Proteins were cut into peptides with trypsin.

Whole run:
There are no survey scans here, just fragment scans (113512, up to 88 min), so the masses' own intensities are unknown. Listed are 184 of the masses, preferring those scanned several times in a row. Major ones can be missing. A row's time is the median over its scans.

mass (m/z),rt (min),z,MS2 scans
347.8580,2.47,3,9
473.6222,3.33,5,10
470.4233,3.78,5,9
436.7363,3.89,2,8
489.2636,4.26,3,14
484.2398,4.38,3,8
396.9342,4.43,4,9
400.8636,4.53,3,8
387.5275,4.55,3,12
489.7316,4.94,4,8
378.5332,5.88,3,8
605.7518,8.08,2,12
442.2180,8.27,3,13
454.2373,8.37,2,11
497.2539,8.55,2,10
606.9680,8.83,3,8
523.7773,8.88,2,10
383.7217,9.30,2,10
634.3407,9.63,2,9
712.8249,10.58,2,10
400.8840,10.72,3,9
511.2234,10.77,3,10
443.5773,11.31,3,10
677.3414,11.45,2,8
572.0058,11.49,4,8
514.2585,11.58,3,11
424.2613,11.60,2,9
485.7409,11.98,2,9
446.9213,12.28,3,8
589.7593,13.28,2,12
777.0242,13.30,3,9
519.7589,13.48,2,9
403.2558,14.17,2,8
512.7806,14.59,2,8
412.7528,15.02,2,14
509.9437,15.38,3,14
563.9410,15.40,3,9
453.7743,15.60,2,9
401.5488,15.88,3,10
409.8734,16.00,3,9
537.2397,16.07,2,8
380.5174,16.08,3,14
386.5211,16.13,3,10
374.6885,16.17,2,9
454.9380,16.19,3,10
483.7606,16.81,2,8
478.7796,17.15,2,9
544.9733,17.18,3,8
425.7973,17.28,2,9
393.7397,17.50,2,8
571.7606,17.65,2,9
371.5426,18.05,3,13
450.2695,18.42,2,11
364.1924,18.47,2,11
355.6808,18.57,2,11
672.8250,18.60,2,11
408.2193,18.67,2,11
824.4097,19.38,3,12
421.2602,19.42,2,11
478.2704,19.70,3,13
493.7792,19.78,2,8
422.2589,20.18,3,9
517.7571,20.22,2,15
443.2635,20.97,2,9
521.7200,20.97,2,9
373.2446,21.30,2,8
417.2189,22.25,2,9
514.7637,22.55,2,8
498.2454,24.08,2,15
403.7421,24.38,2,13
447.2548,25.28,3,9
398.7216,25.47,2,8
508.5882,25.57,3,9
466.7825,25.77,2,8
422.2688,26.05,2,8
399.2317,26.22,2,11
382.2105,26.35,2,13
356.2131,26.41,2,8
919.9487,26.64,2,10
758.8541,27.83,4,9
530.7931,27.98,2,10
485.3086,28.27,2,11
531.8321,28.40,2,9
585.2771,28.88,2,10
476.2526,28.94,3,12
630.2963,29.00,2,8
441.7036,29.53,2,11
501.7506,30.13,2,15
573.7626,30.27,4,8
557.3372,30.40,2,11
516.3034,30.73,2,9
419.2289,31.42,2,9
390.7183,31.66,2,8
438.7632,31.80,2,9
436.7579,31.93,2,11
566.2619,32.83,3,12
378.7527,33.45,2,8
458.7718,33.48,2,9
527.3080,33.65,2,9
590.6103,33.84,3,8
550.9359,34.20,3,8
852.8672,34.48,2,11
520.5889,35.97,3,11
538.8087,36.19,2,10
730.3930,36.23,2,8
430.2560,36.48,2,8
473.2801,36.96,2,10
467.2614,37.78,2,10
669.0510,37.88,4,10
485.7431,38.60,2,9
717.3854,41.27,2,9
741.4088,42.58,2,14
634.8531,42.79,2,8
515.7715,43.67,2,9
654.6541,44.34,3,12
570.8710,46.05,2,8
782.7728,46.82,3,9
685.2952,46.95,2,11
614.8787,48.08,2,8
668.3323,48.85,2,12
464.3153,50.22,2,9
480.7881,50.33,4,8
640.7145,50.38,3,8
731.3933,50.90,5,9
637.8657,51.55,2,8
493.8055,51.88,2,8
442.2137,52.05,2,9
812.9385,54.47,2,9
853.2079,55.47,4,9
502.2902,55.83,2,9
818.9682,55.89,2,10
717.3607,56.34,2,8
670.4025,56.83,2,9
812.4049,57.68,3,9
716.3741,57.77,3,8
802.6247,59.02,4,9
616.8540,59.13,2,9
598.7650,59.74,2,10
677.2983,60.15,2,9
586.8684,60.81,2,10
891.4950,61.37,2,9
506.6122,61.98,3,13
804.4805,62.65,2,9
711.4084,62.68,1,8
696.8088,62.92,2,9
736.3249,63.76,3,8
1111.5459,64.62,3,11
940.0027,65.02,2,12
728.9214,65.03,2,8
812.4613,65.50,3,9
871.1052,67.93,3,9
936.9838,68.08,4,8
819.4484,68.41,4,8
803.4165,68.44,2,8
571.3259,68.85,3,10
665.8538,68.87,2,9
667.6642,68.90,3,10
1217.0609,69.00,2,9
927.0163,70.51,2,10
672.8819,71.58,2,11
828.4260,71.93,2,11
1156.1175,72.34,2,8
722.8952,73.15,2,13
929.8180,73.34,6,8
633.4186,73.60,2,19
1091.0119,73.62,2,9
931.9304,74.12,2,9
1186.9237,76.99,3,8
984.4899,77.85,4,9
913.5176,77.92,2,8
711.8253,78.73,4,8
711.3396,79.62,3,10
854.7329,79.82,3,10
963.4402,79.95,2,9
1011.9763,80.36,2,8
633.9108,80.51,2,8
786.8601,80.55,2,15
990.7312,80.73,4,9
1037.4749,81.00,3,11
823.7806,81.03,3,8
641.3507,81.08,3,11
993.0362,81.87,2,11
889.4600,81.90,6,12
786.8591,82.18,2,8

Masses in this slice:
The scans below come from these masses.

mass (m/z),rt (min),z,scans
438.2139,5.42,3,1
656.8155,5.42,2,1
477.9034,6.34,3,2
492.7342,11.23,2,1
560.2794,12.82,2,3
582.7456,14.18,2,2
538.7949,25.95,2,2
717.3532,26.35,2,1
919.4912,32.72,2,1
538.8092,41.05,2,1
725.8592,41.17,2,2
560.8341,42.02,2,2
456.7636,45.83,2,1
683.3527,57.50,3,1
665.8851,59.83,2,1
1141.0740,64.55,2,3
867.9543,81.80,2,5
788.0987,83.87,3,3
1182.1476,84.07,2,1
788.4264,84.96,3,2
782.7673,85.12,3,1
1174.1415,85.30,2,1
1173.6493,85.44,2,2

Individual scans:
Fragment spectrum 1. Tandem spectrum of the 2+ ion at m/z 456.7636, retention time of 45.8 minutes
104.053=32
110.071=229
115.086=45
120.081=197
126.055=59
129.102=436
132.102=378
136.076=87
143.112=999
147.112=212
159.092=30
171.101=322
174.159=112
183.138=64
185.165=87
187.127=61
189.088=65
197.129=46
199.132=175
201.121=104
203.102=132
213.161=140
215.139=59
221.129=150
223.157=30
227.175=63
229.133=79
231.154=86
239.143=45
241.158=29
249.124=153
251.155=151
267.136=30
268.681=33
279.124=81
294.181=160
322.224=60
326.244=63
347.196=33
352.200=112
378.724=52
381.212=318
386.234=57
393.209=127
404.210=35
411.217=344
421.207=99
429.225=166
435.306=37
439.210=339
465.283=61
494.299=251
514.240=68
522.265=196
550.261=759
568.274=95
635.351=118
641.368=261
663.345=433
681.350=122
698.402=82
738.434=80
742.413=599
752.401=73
Best candidate: AVTFLSFK 99%
Assignments: 742.413 -> y6 | 129.102 -> y1-H2O | 381.212 -> y3 | 641.368 -> y5 | 494.299 -> y4 | 147.112 -> y1 | 120.081 -> F immonium | 294.181 -> y2 | 239.143 -> y4-NH3++

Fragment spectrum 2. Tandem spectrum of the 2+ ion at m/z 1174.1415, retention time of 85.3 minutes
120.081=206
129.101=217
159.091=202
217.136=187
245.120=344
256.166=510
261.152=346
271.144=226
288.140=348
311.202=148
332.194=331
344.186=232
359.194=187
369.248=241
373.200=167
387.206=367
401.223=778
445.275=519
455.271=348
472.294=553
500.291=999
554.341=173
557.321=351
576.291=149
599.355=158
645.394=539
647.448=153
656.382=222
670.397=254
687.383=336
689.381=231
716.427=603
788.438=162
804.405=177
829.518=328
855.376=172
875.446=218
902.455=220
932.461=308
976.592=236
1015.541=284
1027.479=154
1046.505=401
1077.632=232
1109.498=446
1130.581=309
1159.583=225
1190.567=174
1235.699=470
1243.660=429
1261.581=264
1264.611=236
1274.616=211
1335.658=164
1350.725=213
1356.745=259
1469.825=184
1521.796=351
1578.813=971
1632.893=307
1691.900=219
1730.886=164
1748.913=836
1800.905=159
Best candidate: VGVMLVGLGGNN(deam)GTTFLASILANK 98%
Assignments: 500.291 -> b5 | 1578.813 -> y16 | 1748.913 -> y18 | 401.223 -> internal GVML | 716.427 -> y7 | 472.294 -> a5 | 645.394 -> y6 | 445.275 -> y4 | 256.166 -> b3 | 1235.699 -> y12 | 387.206 -> b4 | 1521.796 -> y15 | 288.140 -> internal GVM | 261.152 -> y2 | 332.194 -> y3 | 829.518 -> y8 | 976.592 -> y9 | 1077.632 -> y10 | 656.382 -> b7 | 1691.900 -> y17 | 129.101 -> a2 | 1350.725 -> y13 | 120.081 -> F immonium | 1730.886 -> y18-H2O | 599.355 -> b6

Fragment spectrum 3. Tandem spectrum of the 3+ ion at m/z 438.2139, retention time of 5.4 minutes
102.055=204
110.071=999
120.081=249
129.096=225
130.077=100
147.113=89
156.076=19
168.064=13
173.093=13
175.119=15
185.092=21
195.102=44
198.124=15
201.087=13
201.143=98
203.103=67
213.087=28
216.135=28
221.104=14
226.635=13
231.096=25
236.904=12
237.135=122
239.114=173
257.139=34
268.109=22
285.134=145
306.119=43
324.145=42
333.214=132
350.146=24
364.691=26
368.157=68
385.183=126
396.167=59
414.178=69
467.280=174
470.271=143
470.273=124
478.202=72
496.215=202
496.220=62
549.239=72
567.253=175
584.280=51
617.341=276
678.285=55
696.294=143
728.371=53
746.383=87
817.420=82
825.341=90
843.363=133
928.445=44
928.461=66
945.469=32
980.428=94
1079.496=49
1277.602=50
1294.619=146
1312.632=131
Best candidate: HTEQAEFHVSK 99%
Assignments: 110.071 -> H immonium | 617.341 -> y5 | 120.081 -> F immonium | 102.055 -> E immonium | 496.215 -> b4 | 567.253 -> b5 | 239.114 -> b2 | 285.134 -> internal FH | 696.294 -> b6 | 843.363 -> b7 | 333.214 -> y3 | 1312.632 -> precursor | 470.273 -> y4 | 237.135 -> internal HV | 980.428 -> b8 | 147.113 -> y1 | 746.383 -> y6 | 817.420 -> y7 | 549.239 -> b5-H2O | 478.202 -> b4-H2O | 414.178 -> internal EFH | 368.157 -> b3 | 203.103 -> internal TE-CO | 396.167 -> internal EFH-H2O | 678.285 -> b6-H2O | 728.371 -> y6-H2O | 1079.496 -> b9 | 928.445 -> y8-NH3 | 257.139 -> internal FH-CO | 213.087 -> internal TE-H2O | 216.135 -> y2-H2O | 364.691 -> y6-H2O++ | 231.096 -> internal TE | 350.146 -> b3-H2O | 221.104 -> b2-H2O | 226.635 -> y4-H2O++ | 173.093 -> internal AE-CO | 201.087 -> internal AE

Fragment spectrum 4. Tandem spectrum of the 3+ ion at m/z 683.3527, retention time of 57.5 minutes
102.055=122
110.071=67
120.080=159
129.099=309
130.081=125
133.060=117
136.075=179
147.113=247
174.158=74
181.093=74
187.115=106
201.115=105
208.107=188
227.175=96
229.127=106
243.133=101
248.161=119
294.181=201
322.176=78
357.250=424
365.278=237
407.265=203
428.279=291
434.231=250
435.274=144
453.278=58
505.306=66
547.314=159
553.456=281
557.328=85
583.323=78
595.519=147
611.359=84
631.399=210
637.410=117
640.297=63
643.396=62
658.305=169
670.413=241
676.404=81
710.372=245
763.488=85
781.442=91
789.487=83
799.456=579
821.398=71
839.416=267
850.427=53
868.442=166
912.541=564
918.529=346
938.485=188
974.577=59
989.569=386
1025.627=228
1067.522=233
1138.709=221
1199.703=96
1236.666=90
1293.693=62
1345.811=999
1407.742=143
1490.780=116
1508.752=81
Best candidate: VIDSN(deam)GAPLIEVEYLGETK 90%
Assignments: 839.416 -> y7 | 147.113 -> y1 | 710.372 -> y6 | 1067.522 -> y9 | 938.485 -> y8 | 136.075 -> Y immonium | 658.305 -> b7 | 868.442 -> b9 | 547.314 -> y5 | 102.055 -> E immonium | 248.161 -> y2 | 821.398 -> y7-H2O | 640.297 -> b7-H2O | 1293.693 -> y11 | 850.427 -> b9-H2O

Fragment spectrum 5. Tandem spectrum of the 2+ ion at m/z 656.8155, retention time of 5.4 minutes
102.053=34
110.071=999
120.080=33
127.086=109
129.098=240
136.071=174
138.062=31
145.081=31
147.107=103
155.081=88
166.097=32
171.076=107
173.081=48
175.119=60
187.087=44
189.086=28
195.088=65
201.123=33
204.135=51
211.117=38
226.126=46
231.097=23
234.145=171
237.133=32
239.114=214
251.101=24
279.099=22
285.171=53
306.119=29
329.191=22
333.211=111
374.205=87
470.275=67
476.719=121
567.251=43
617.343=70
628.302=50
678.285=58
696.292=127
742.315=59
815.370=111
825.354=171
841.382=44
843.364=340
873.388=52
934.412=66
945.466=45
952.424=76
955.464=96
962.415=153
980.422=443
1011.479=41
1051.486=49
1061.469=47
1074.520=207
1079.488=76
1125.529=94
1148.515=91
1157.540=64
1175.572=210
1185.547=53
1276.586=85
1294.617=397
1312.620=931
The same neutral mass as scan 3, at another charge and at about the same time. Recurring here: scan 3's b5, b6, b7, b8, b9, y3, y4 and y5.
Best candidate: HTEQAEFHVSK 99%
Assignments: 110.071 -> H immonium | 1312.620 -> precursor | 980.422 -> b8 | 843.364 -> b7 | 239.114 -> b2 | 1175.572 -> y10 | 1074.520 -> y9 | 234.145 -> y2 | 825.354 -> b7-H2O | 962.415 -> b8-H2O | 696.292 -> b6 | 333.211 -> y3 | 815.370 -> a7 | 1148.515 -> b10-H2O | 952.424 -> a8 | 1079.488 -> b9 | 617.343 -> y5 | 470.275 -> y4 | 678.285 -> b6-H2O | 1061.469 -> b9-H2O | 945.466 -> y8 | 567.251 -> b5 | 211.117 -> a2 | 120.080 -> F immonium | 237.133 -> internal HV | 231.097 -> internal TE

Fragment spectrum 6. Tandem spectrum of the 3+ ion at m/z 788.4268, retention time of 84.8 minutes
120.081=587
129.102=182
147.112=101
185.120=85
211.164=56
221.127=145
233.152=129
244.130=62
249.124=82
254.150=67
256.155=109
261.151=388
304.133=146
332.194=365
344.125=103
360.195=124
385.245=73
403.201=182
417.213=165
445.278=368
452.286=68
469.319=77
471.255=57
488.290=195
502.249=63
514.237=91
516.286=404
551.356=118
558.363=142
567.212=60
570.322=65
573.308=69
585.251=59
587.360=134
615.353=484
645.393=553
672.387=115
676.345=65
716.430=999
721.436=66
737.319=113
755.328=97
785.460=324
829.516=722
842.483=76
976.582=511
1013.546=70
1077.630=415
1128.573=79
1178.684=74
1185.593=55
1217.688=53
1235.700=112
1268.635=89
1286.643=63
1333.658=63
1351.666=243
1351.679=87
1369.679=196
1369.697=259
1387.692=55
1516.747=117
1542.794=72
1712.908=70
Relative to scan 2, the neutral mass is about 15.99 Da heavier. The peaks in common include that scan's y3, y4, y6, y7, y8, y9, y10 and y12. Shifted by that mass: that scan's b4 to 403.201, b5 to 516.286, b6 to 615.353.
Best candidate: VGVM(ox)LVGLGGNN(deam)GTTFLASILANK 90%
Assignments: 716.430 -> y7 | 829.516 -> y8 | 120.081 -> F immonium | 645.393 -> y6 | 976.582 -> y9 | 615.353 -> b6 | 1077.630 -> y10 | 516.286 -> b5 | 445.278 -> y4 | 332.194 -> y3 | 785.460 -> b8 | 1369.679 -> b15-H2O | 488.290 -> a5 | 403.201 -> b4 | 129.102 -> a2 | 304.133 -> internal GVM(ox) | 221.127 -> internal TF-CO | 558.363 -> y5 | 587.360 -> a6 | 360.195 -> internal VM(ox)L | 551.356 -> b6-CH4SO | 1516.747 -> b16-H2O | 1235.700 -> y12 | 147.112 -> y1 | 1268.635 -> b14-H2O | 249.124 -> internal TF | 1128.573 -> b12 | 842.483 -> b9 | 1178.684 -> y11 | 385.245 -> internal LASI | 1013.546 -> b11 | 452.286 -> b5-CH4SO | 1286.643 -> b14 | 244.130 -> y2-NH3 | 1185.593 -> b13 | 1387.692 -> b15 | 1217.688 -> y12-H2O

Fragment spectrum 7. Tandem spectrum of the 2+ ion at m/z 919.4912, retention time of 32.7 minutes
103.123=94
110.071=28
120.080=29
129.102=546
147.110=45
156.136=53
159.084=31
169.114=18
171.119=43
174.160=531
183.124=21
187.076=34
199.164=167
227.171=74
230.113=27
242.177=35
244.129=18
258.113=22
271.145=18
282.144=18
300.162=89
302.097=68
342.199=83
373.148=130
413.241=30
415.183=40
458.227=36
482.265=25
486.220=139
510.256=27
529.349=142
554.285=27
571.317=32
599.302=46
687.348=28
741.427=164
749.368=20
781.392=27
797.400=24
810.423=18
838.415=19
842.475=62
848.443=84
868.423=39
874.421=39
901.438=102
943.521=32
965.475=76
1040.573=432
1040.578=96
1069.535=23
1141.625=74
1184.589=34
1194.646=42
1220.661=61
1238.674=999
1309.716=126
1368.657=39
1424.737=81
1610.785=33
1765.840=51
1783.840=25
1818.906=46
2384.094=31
Best candidate: LIDADAPTPTTPDGVVVR selected as M+1 99%
Assignments: 1238.674 -> y12 | 1040.573 -> y10 | 741.427 -> y7 | 529.349 -> y5 | 1309.716 -> y13 | 342.199 -> b3 | 1424.737 -> y14 | 1141.625 -> y11 | 227.171 -> b2 | 302.097 -> internal DAD | 842.475 -> y8 | 1220.661 -> y12-H2O | 599.302 -> b6 | 415.183 -> internal IDAD | 1610.785 -> y16 | 943.521 -> y9 | 571.317 -> y11++ | 413.241 -> b4 | 510.256 -> b5-H2O | 797.400 -> b8

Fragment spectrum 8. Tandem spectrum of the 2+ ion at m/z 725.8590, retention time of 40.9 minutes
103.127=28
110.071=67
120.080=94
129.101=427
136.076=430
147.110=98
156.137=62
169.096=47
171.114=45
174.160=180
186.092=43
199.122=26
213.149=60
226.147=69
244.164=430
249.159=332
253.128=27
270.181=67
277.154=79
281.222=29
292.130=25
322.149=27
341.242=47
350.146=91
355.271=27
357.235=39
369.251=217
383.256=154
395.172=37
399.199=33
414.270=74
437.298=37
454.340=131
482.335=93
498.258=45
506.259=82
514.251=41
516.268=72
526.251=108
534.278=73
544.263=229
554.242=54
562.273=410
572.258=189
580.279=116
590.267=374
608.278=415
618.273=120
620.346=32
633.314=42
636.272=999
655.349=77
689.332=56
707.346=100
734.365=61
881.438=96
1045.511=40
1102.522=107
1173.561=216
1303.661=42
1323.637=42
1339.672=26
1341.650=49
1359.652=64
Best candidate: YIAGYFDINTSGK selected as M+2 50%
Assignments: 136.076 -> Y immonium | 129.101 -> y1-H2O | 249.159 -> a2 | 881.438 -> y8 | 120.080 -> F immonium | 506.259 -> y5 | 277.154 -> b2 | 734.365 -> y7

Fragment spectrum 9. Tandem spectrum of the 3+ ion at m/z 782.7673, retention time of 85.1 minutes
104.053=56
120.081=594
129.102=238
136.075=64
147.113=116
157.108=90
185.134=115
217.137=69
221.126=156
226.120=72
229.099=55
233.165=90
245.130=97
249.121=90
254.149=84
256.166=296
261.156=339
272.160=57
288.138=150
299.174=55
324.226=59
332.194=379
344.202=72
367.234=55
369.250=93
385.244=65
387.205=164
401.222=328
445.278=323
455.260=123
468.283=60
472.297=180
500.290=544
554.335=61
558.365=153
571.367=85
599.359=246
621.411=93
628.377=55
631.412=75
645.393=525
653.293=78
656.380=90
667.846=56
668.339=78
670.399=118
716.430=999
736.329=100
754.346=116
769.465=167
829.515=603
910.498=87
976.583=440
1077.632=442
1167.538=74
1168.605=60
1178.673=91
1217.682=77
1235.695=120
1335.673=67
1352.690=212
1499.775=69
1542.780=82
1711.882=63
Relative to scan 2, this peptide measures about 0.99 Da lighter. Recurring here: that scan's y3, y4, y6, y7, y8, y9, y10 and y12.
Best candidate: VGVMLVGLGGNNGTTFLASILANK 99%
Assignments: 716.430 -> y7 | 829.515 -> y8 | 120.081 -> F immonium | 500.290 -> b5 | 645.393 -> y6 | 1077.632 -> y10 | 976.583 -> y9 | 332.194 -> y3 | 261.156 -> y2 | 401.222 -> internal GVML | 445.278 -> y4 | 256.166 -> b3 | 599.359 -> b6 | 129.102 -> a2 | 1352.690 -> b15-H2O | 472.297 -> a5 | 769.465 -> b8 | 387.205 -> b4 | 558.365 -> y5 | 288.138 -> internal GVM | 1235.695 -> y12 | 147.113 -> y1 | 245.130 -> internal ML | 1178.673 -> y11 | 249.121 -> internal TF | 656.380 -> b7 | 571.367 -> a6 | 254.149 -> internal LAS-H2O | 1217.682 -> y12-H2O | 344.202 -> internal VML | 217.137 -> internal ML-CO | 1499.775 -> b16-H2O | 385.244 -> internal LASI | 1168.605 -> b13 | 272.160 -> internal LAS | 104.053 -> M immonium | 299.174 -> internal LAN

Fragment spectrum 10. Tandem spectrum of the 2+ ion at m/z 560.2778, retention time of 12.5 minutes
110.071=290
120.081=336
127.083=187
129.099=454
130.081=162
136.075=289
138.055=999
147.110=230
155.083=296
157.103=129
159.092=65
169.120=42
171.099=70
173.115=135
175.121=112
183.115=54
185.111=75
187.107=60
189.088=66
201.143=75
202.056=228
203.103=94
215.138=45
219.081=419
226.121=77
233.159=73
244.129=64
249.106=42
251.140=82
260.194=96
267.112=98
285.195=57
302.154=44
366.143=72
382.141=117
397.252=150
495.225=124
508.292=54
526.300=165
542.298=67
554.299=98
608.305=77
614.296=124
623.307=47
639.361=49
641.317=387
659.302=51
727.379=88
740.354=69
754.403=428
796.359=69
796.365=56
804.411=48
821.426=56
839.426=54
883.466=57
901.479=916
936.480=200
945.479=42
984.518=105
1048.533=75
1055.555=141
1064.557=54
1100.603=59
Best candidate: AM(ox)FIDEHLK 99%
Assignments: 901.479 -> y7 | 754.403 -> y6 | 219.081 -> b2 | 641.317 -> y5 | 120.081 -> F immonium | 110.071 -> H immonium | 147.110 -> y1 | 526.300 -> y4 | 397.252 -> y3 | 260.194 -> y2 | 1048.533 -> y8 | 366.143 -> b3 | 796.359 -> b7-CH4SO | 883.466 -> y7-H2O | 508.292 -> y4-H2O | 659.302 -> b6-CH4SO | 623.307 -> y5-H2O

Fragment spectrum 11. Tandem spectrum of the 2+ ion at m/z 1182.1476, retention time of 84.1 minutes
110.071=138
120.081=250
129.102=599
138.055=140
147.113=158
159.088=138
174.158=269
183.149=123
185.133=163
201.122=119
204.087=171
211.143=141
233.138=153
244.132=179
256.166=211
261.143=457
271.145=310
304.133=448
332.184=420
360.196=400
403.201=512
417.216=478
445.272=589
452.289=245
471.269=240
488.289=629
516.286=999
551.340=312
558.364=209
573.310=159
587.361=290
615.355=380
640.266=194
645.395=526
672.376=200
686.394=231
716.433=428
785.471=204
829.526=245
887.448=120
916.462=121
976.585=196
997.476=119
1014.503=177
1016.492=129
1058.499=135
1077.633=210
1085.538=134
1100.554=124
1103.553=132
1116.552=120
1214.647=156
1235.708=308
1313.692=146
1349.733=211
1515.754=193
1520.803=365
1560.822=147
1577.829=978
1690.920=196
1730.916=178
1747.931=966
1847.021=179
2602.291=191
Best candidate: VGVM(ox)LVGLGGNNGTTFLASILANK selected as M+1 99%
Assignments: 516.286 -> b5 | 1577.829 -> y16 | 1747.931 -> y18 | 488.289 -> a5 | 129.102 -> a2 | 445.272 -> y4 | 645.395 -> y6 | 403.201 -> b4 | 417.216 -> internal GVM(ox)L | 304.133 -> internal GVM(ox) | 716.433 -> y7 | 360.196 -> internal VM(ox)L | 615.355 -> b6 | 1520.803 -> y15 | 1235.708 -> y12 | 587.361 -> a6 | 120.081 -> F immonium | 452.289 -> b5-CH4SO | 829.526 -> y8 | 1349.733 -> y13 | 256.166 -> b3 | 1077.633 -> y10 | 558.364 -> y5 | 785.471 -> b8 | 672.376 -> b7 | 1690.920 -> y17 | 976.585 -> y9 | 1515.754 -> b16-H2O | 1847.021 -> y19 | 244.132 -> y2-NH3 | 1730.916 -> y18-NH3 | 147.113 -> y1 | 1560.822 -> y16-NH3 | 201.122 -> internal SI

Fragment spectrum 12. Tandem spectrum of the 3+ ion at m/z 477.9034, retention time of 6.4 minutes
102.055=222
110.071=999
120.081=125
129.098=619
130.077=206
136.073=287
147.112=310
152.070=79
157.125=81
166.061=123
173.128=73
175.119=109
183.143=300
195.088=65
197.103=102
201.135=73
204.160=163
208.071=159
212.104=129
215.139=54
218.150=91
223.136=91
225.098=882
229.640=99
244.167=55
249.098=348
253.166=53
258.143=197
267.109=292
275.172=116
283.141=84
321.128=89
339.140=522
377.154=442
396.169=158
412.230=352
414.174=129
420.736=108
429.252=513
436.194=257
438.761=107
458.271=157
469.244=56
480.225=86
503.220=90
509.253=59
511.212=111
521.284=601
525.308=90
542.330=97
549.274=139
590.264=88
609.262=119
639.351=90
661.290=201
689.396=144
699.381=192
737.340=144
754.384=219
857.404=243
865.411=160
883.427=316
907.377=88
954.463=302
Best candidate: SHNPIEDNLHQK 99%
Assignments: 110.071 -> H immonium | 225.098 -> b2 | 521.284 -> a5 | 339.140 -> b3 | 412.230 -> y3 | 883.427 -> y7 | 147.112 -> y1 | 436.194 -> b4 | 102.055 -> E immonium | 754.384 -> y6 | 661.290 -> b6-NH3 | 258.143 -> y2-NH3 | 865.411 -> y7-H2O | 549.274 -> b5 | 275.172 -> y2 | 197.103 -> a2 | 639.351 -> y5 | 525.308 -> y4 | 321.128 -> b3-H2O | 907.377 -> b8

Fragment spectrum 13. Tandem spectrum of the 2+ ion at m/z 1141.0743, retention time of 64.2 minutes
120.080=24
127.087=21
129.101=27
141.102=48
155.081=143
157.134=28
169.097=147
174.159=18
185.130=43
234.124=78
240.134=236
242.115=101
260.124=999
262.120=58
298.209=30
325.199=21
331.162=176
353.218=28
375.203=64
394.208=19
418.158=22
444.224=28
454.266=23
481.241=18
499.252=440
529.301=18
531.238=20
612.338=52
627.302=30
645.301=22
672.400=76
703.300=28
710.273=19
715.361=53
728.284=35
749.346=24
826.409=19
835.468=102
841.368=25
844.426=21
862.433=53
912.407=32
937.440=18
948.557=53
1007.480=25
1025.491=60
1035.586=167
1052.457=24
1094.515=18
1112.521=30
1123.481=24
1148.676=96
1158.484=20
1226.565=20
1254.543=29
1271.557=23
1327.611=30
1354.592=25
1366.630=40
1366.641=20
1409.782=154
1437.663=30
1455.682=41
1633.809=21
Best candidate: AIISGSADFYSNTGALTLPAAPGS 99%
Assignments: 260.124 -> y3 | 499.252 -> y6 | 240.134 -> internal PAA | 331.162 -> y4 | 169.097 -> internal PA | 155.081 -> internal PG | 242.115 -> y3-H2O | 1025.491 -> b10 | 715.361 -> b8 | 862.433 -> b9 | 612.338 -> y7 | 141.102 -> internal PA-CO | 185.130 -> b2 | 1455.682 -> b15 | 1366.630 -> b14-H2O | 1112.521 -> b11 | 298.209 -> b3 | 1327.611 -> b13 | 1437.663 -> b15-H2O | 353.218 -> internal LPAA | 157.134 -> a2 | 1007.480 -> b10-H2O | 120.080 -> F immonium | 844.426 -> b9-H2O | 127.087 -> internal PG-CO | 1226.565 -> b12 | 394.208 -> internal PAAPG | 1094.515 -> b11-H2O | 481.241 -> y6-H2O | 529.301 -> b6

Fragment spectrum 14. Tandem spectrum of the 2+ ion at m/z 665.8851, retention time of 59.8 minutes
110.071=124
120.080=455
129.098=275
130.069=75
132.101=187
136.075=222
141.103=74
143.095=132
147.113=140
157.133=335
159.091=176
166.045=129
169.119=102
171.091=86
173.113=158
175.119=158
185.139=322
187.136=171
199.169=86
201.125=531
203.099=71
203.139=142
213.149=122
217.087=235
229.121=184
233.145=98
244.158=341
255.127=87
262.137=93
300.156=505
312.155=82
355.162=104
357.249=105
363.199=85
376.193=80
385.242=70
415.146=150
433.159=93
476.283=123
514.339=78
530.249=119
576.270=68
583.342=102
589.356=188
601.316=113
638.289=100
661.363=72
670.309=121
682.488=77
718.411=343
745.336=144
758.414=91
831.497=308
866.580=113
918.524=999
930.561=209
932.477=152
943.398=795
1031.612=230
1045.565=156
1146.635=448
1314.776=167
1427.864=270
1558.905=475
Best candidate: ALDISLELITSR 99%
Assignments: 918.524 -> y8 | 300.156 -> b3 | 1146.635 -> y10 | 718.411 -> y6 | 157.133 -> a2 | 831.497 -> y7 | 1031.612 -> y9 | 175.119 -> y1 | 476.283 -> y4 | 363.199 -> y3

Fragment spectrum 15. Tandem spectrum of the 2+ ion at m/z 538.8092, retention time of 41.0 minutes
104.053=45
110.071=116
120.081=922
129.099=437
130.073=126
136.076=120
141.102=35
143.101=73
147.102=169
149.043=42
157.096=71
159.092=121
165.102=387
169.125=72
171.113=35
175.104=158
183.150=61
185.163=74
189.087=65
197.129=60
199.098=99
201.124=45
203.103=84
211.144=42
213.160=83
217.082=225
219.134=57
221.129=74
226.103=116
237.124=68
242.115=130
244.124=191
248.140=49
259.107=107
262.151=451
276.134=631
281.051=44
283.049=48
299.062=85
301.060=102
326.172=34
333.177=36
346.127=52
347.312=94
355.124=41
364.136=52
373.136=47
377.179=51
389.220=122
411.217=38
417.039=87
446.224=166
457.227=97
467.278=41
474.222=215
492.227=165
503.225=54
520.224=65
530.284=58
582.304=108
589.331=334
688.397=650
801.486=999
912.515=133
Best candidate: FQIVIVDSR 99%
Assignments: 801.486 -> y7 | 120.081 -> F immonium | 688.397 -> y6 | 276.134 -> b2 | 262.151 -> y2 | 589.331 -> y5 | 912.515 -> y8-NH3 | 389.220 -> b3 | 259.107 -> b2-NH3 | 213.160 -> internal IV | 377.179 -> y3 | 248.140 -> a2

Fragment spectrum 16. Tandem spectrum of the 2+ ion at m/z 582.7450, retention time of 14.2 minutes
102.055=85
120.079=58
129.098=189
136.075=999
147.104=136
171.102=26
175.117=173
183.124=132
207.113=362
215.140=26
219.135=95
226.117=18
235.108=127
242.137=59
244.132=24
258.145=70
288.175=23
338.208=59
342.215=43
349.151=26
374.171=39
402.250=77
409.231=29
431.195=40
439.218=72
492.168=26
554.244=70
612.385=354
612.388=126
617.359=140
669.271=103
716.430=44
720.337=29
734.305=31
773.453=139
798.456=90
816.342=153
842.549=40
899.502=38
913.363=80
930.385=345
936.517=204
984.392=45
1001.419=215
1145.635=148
Best candidate: YANFDDYEK 99%
Assignments: 136.075 -> Y immonium | 207.113 -> a2 | 930.385 -> y7 | 1001.419 -> y8 | 816.342 -> y6 | 235.108 -> b2 | 669.271 -> y5 | 102.055 -> E immonium | 913.363 -> y7-NH3 | 439.218 -> y3 | 554.244 -> y4 | 258.145 -> y2-H2O | 120.079 -> F immonium | 984.392 -> y8-NH3 | 349.151 -> b3

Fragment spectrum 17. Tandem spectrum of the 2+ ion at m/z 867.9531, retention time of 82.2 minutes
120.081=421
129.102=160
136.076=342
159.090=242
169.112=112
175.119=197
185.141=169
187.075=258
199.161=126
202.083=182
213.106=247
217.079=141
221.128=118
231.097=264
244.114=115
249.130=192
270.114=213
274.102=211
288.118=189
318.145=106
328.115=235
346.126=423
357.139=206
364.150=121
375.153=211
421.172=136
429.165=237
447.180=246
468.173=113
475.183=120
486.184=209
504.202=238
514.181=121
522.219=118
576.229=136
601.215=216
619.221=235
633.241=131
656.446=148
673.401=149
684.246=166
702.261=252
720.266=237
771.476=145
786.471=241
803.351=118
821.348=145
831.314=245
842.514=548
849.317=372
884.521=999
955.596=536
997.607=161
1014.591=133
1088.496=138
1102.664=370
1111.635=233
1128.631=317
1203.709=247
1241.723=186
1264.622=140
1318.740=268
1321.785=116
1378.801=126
Best candidate: GETEDTFIADLVVGLR 99%
Assignments: 842.514 -> y8 | 955.596 -> y9 | 346.126 -> internal TED | 120.081 -> F immonium | 1102.664 -> y10 | 1318.740 -> y12 | 1203.709 -> y11 | 328.115 -> internal TED-H2O | 175.119 -> y1 | 288.118 -> b3 | 656.446 -> y6 | 771.476 -> y7 | 633.241 -> b6 | 514.181 -> b5-H2O | 364.150 -> internal DTF

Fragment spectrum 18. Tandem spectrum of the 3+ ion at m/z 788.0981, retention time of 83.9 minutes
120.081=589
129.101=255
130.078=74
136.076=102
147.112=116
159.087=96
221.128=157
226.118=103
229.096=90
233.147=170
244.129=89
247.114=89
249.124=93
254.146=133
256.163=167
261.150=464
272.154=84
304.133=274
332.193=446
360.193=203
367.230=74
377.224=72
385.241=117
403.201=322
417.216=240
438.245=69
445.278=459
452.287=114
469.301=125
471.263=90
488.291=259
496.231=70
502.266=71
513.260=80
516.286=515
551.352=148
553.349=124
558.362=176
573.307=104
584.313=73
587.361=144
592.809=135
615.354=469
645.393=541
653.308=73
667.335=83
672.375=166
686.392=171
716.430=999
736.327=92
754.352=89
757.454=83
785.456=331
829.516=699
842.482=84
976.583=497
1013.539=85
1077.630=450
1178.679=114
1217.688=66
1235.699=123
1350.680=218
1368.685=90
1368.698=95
Relative to scan 6, the neutral mass is about 0.99 Da lighter. Recurring here: scan 6's y5, y6, y7, y8, y9, y10, y11 and y12.
Best candidate: VGVM(ox)LVGLGGNNGTTFLASILANK 99%
Assignments: 716.430 -> y7 | 829.516 -> y8 | 120.081 -> F immonium | 645.393 -> y6 | 516.286 -> b5 | 976.583 -> y9 | 615.354 -> b6 | 445.278 -> y4 | 1077.630 -> y10 | 332.193 -> y3 | 785.456 -> b8 | 403.201 -> b4 | 304.133 -> internal GVM(ox) | 488.291 -> a5 | 129.101 -> a2 | 417.216 -> internal GVM(ox)L | 360.193 -> internal VM(ox)L | 558.362 -> y5 | 256.163 -> b3 | 672.375 -> b7 | 221.128 -> internal TF-CO | 551.352 -> b6-CH4SO | 587.361 -> a6 | 1235.699 -> y12 | 147.112 -> y1 | 452.287 -> b5-CH4SO | 1178.679 -> y11 | 1368.698 -> b15-H2O | 249.124 -> internal TF | 247.114 -> internal VM(ox) | 244.129 -> y2-NH3 | 1013.539 -> b11 | 842.482 -> b9 | 1217.688 -> y12-H2O

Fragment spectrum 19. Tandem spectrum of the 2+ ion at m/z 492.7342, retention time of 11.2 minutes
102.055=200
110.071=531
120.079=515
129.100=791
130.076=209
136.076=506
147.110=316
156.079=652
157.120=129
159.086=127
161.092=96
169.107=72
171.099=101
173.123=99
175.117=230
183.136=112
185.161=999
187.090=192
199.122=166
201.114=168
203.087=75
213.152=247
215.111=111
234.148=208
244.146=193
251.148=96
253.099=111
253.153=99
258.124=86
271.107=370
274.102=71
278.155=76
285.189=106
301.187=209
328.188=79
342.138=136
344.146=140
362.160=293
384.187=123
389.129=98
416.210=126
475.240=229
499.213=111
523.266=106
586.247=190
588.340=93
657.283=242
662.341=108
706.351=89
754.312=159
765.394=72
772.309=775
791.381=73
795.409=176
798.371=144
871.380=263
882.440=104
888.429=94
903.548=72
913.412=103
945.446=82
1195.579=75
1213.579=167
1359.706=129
Best candidate: IVDASDLDH 99%
Assignments: 185.161 -> a2 | 772.309 -> y7 | 156.079 -> y1 | 110.071 -> H immonium | 271.107 -> y2 | 871.380 -> y8 | 657.283 -> y6 | 586.247 -> y5 | 754.312 -> y7-H2O | 344.146 -> internal DLD | 384.187 -> y3 | 499.213 -> y4 | 389.129 -> internal DASD | 328.188 -> b3 | 274.102 -> internal DAS

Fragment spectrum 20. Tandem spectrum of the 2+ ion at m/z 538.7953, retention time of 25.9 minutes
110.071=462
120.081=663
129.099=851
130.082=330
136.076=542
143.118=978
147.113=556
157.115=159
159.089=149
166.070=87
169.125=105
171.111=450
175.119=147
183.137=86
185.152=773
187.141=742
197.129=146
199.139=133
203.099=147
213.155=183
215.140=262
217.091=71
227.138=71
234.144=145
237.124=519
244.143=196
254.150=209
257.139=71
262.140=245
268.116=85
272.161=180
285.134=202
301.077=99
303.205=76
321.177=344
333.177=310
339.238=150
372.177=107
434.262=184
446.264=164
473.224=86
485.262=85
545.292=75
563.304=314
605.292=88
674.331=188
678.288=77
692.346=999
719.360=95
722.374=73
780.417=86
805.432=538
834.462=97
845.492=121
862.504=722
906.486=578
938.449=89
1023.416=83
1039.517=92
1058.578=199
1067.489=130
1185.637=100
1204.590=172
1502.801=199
Best candidate: GLTLEEISSK 99%
Assignments: 692.346 -> y6 | 143.118 -> a2 | 906.486 -> y8 | 147.113 -> y1 | 805.432 -> y7 | 171.111 -> b2 | 321.177 -> y3 | 563.304 -> y5 | 254.150 -> b3-H2O | 674.331 -> y6-H2O | 434.262 -> y4 | 272.161 -> b3 | 234.144 -> y2 | 372.177 -> internal LEE | 473.224 -> internal TLEE | 485.262 -> internal LEEI | 545.292 -> y5-H2O
Likely interfering peptide: TYFHETDEFIADK, charge 3, m/z 539.25; its peaks: 262.140 -> y2 | 333.177 -> y3 | 446.264 -> y4 | 678.288 -> b5 | 722.374 -> y6 | 938.449 -> y8 | 1067.489 -> y9

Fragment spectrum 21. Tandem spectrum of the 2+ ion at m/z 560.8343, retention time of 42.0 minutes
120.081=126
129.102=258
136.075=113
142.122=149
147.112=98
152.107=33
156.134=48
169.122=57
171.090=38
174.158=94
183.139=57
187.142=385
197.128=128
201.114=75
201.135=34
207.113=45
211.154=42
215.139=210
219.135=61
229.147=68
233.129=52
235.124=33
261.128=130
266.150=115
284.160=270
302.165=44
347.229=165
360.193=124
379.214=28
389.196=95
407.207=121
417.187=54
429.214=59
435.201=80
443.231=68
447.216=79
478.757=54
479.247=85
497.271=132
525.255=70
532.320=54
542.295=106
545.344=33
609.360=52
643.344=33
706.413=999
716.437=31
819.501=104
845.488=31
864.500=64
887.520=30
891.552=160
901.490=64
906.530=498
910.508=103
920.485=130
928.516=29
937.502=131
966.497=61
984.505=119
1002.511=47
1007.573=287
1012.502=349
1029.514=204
Best candidate: ITSLPYVSLK 99%
Assignments: 706.413 -> y6 | 906.530 -> y8 | 187.142 -> a2 | 1007.573 -> y9 | 284.160 -> b3-H2O | 129.102 -> y1-H2O | 215.139 -> b2 | 347.229 -> y3 | 197.128 -> b2-H2O | 360.193 -> internal PYV | 136.075 -> Y immonium | 819.501 -> y7 | 147.112 -> y1 | 609.360 -> y5

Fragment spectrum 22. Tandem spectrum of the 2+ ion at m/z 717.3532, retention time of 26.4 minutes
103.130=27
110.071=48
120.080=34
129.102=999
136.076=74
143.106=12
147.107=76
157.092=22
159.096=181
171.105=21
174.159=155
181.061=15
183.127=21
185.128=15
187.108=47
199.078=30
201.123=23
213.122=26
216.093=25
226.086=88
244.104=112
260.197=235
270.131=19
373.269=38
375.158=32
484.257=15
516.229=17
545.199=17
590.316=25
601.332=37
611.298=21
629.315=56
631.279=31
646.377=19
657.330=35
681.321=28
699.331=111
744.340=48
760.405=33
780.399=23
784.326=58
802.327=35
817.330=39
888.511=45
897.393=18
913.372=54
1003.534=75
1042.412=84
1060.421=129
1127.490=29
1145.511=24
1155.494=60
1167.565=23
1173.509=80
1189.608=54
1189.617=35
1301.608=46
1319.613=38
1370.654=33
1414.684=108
Best candidate: ENWDKEEEIKL selected as M+1 99%
Assignments: 260.197 -> y2 | 1060.421 -> b8 | 226.086 -> b2-H2O | 1042.412 -> b8-H2O | 1173.509 -> b9 | 1003.534 -> y8 | 1155.494 -> b9-H2O | 784.326 -> b6-H2O | 913.372 -> b7-H2O | 1189.608 -> y9 | 1301.608 -> b10 | 888.511 -> y7 | 802.327 -> b6 | 760.405 -> y6 | 1145.511 -> a9 | 516.229 -> internal KEEE | 545.199 -> b4

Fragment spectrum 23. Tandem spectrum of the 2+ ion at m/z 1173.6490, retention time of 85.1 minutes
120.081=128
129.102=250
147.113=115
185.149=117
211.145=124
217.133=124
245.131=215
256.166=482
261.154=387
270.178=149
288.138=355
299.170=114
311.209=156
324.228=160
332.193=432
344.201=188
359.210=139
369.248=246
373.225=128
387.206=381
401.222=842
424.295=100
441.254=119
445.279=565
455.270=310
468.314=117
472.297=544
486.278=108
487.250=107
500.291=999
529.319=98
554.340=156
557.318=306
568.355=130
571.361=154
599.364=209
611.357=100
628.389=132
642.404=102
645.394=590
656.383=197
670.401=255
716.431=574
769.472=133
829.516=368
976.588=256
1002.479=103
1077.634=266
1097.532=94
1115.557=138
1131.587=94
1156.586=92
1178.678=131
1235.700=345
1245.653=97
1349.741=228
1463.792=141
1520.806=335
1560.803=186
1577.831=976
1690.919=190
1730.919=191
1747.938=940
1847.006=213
Same neutral mass as scan 9, in a different charge state and at about the same time. Shared peaks include that scan's y4, y6, y7, y8, y9, y10, y11 and y12.
Best candidate: VGVMLVGLGGNNGTTFLASILANK 99%
Assignments: 500.291 -> b5 | 1577.831 -> y16 | 1747.938 -> y18 | 401.222 -> internal GVML | 645.394 -> y6 | 716.431 -> y7 | 445.279 -> y4 | 472.297 -> a5 | 256.166 -> b3 | 332.193 -> y3 | 261.154 -> y2 | 387.206 -> b4 | 829.516 -> y8 | 288.138 -> internal GVM | 1235.700 -> y12 | 1520.806 -> y15 | 1077.634 -> y10 | 976.588 -> y9 | 129.102 -> a2 | 1349.741 -> y13 | 245.131 -> internal ML | 1847.006 -> y19 | 599.364 -> b6 | 656.383 -> b7 | 1730.919 -> y18-NH3 | 1690.919 -> y17 | 344.201 -> internal VML | 1560.803 -> y16-NH3 | 571.361 -> a6 | 1463.792 -> y14 | 359.210 -> a4 | 769.472 -> b8 | 628.389 -> a7 | 1178.678 -> y11 | 120.081 -> F immonium | 147.113 -> y1 | 299.170 -> internal LAN

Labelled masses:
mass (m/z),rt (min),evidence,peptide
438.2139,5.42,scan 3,HTEQAEFHVSK
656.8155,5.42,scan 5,HTEQAEFHVSK
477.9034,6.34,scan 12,SHNPIEDNLHQK
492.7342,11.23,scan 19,IVDASDLDH
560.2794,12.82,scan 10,AM(ox)FIDEHLK
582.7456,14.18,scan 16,YANFDDYEK
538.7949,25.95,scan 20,GLTLEEISSK
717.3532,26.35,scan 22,ENWDKEEEIKL selected as M+1
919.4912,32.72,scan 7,LIDADAPTPTTPDGVVVR selected as M+1
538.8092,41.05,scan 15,FQIVIVDSR
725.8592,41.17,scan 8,YIAGYFDINTSGK selected as M+2 (uncertain)
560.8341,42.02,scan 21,ITSLPYVSLK
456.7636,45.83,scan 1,AVTFLSFK
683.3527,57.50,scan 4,VIDSN(deam)GAPLIEVEYLGETK
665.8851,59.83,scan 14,ALDISLELITSR
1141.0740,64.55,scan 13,AIISGSADFYSNTGALTLPAAPGS
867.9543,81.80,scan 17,GETEDTFIADLVVGLR
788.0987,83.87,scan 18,VGVM(ox)LVGLGGNNGTTFLASILANK
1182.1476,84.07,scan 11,VGVM(ox)LVGLGGNNGTTFLASILANK selected as M+1
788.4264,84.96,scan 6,VGVM(ox)LVGLGGNN(deam)GTTFLASILANK
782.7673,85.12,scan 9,VGVMLVGLGGNNGTTFLASILANK
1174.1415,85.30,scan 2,VGVMLVGLGGNN(deam)GTTFLASILANK
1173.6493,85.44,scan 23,VGVMLVGLGGNNGTTFLASILANK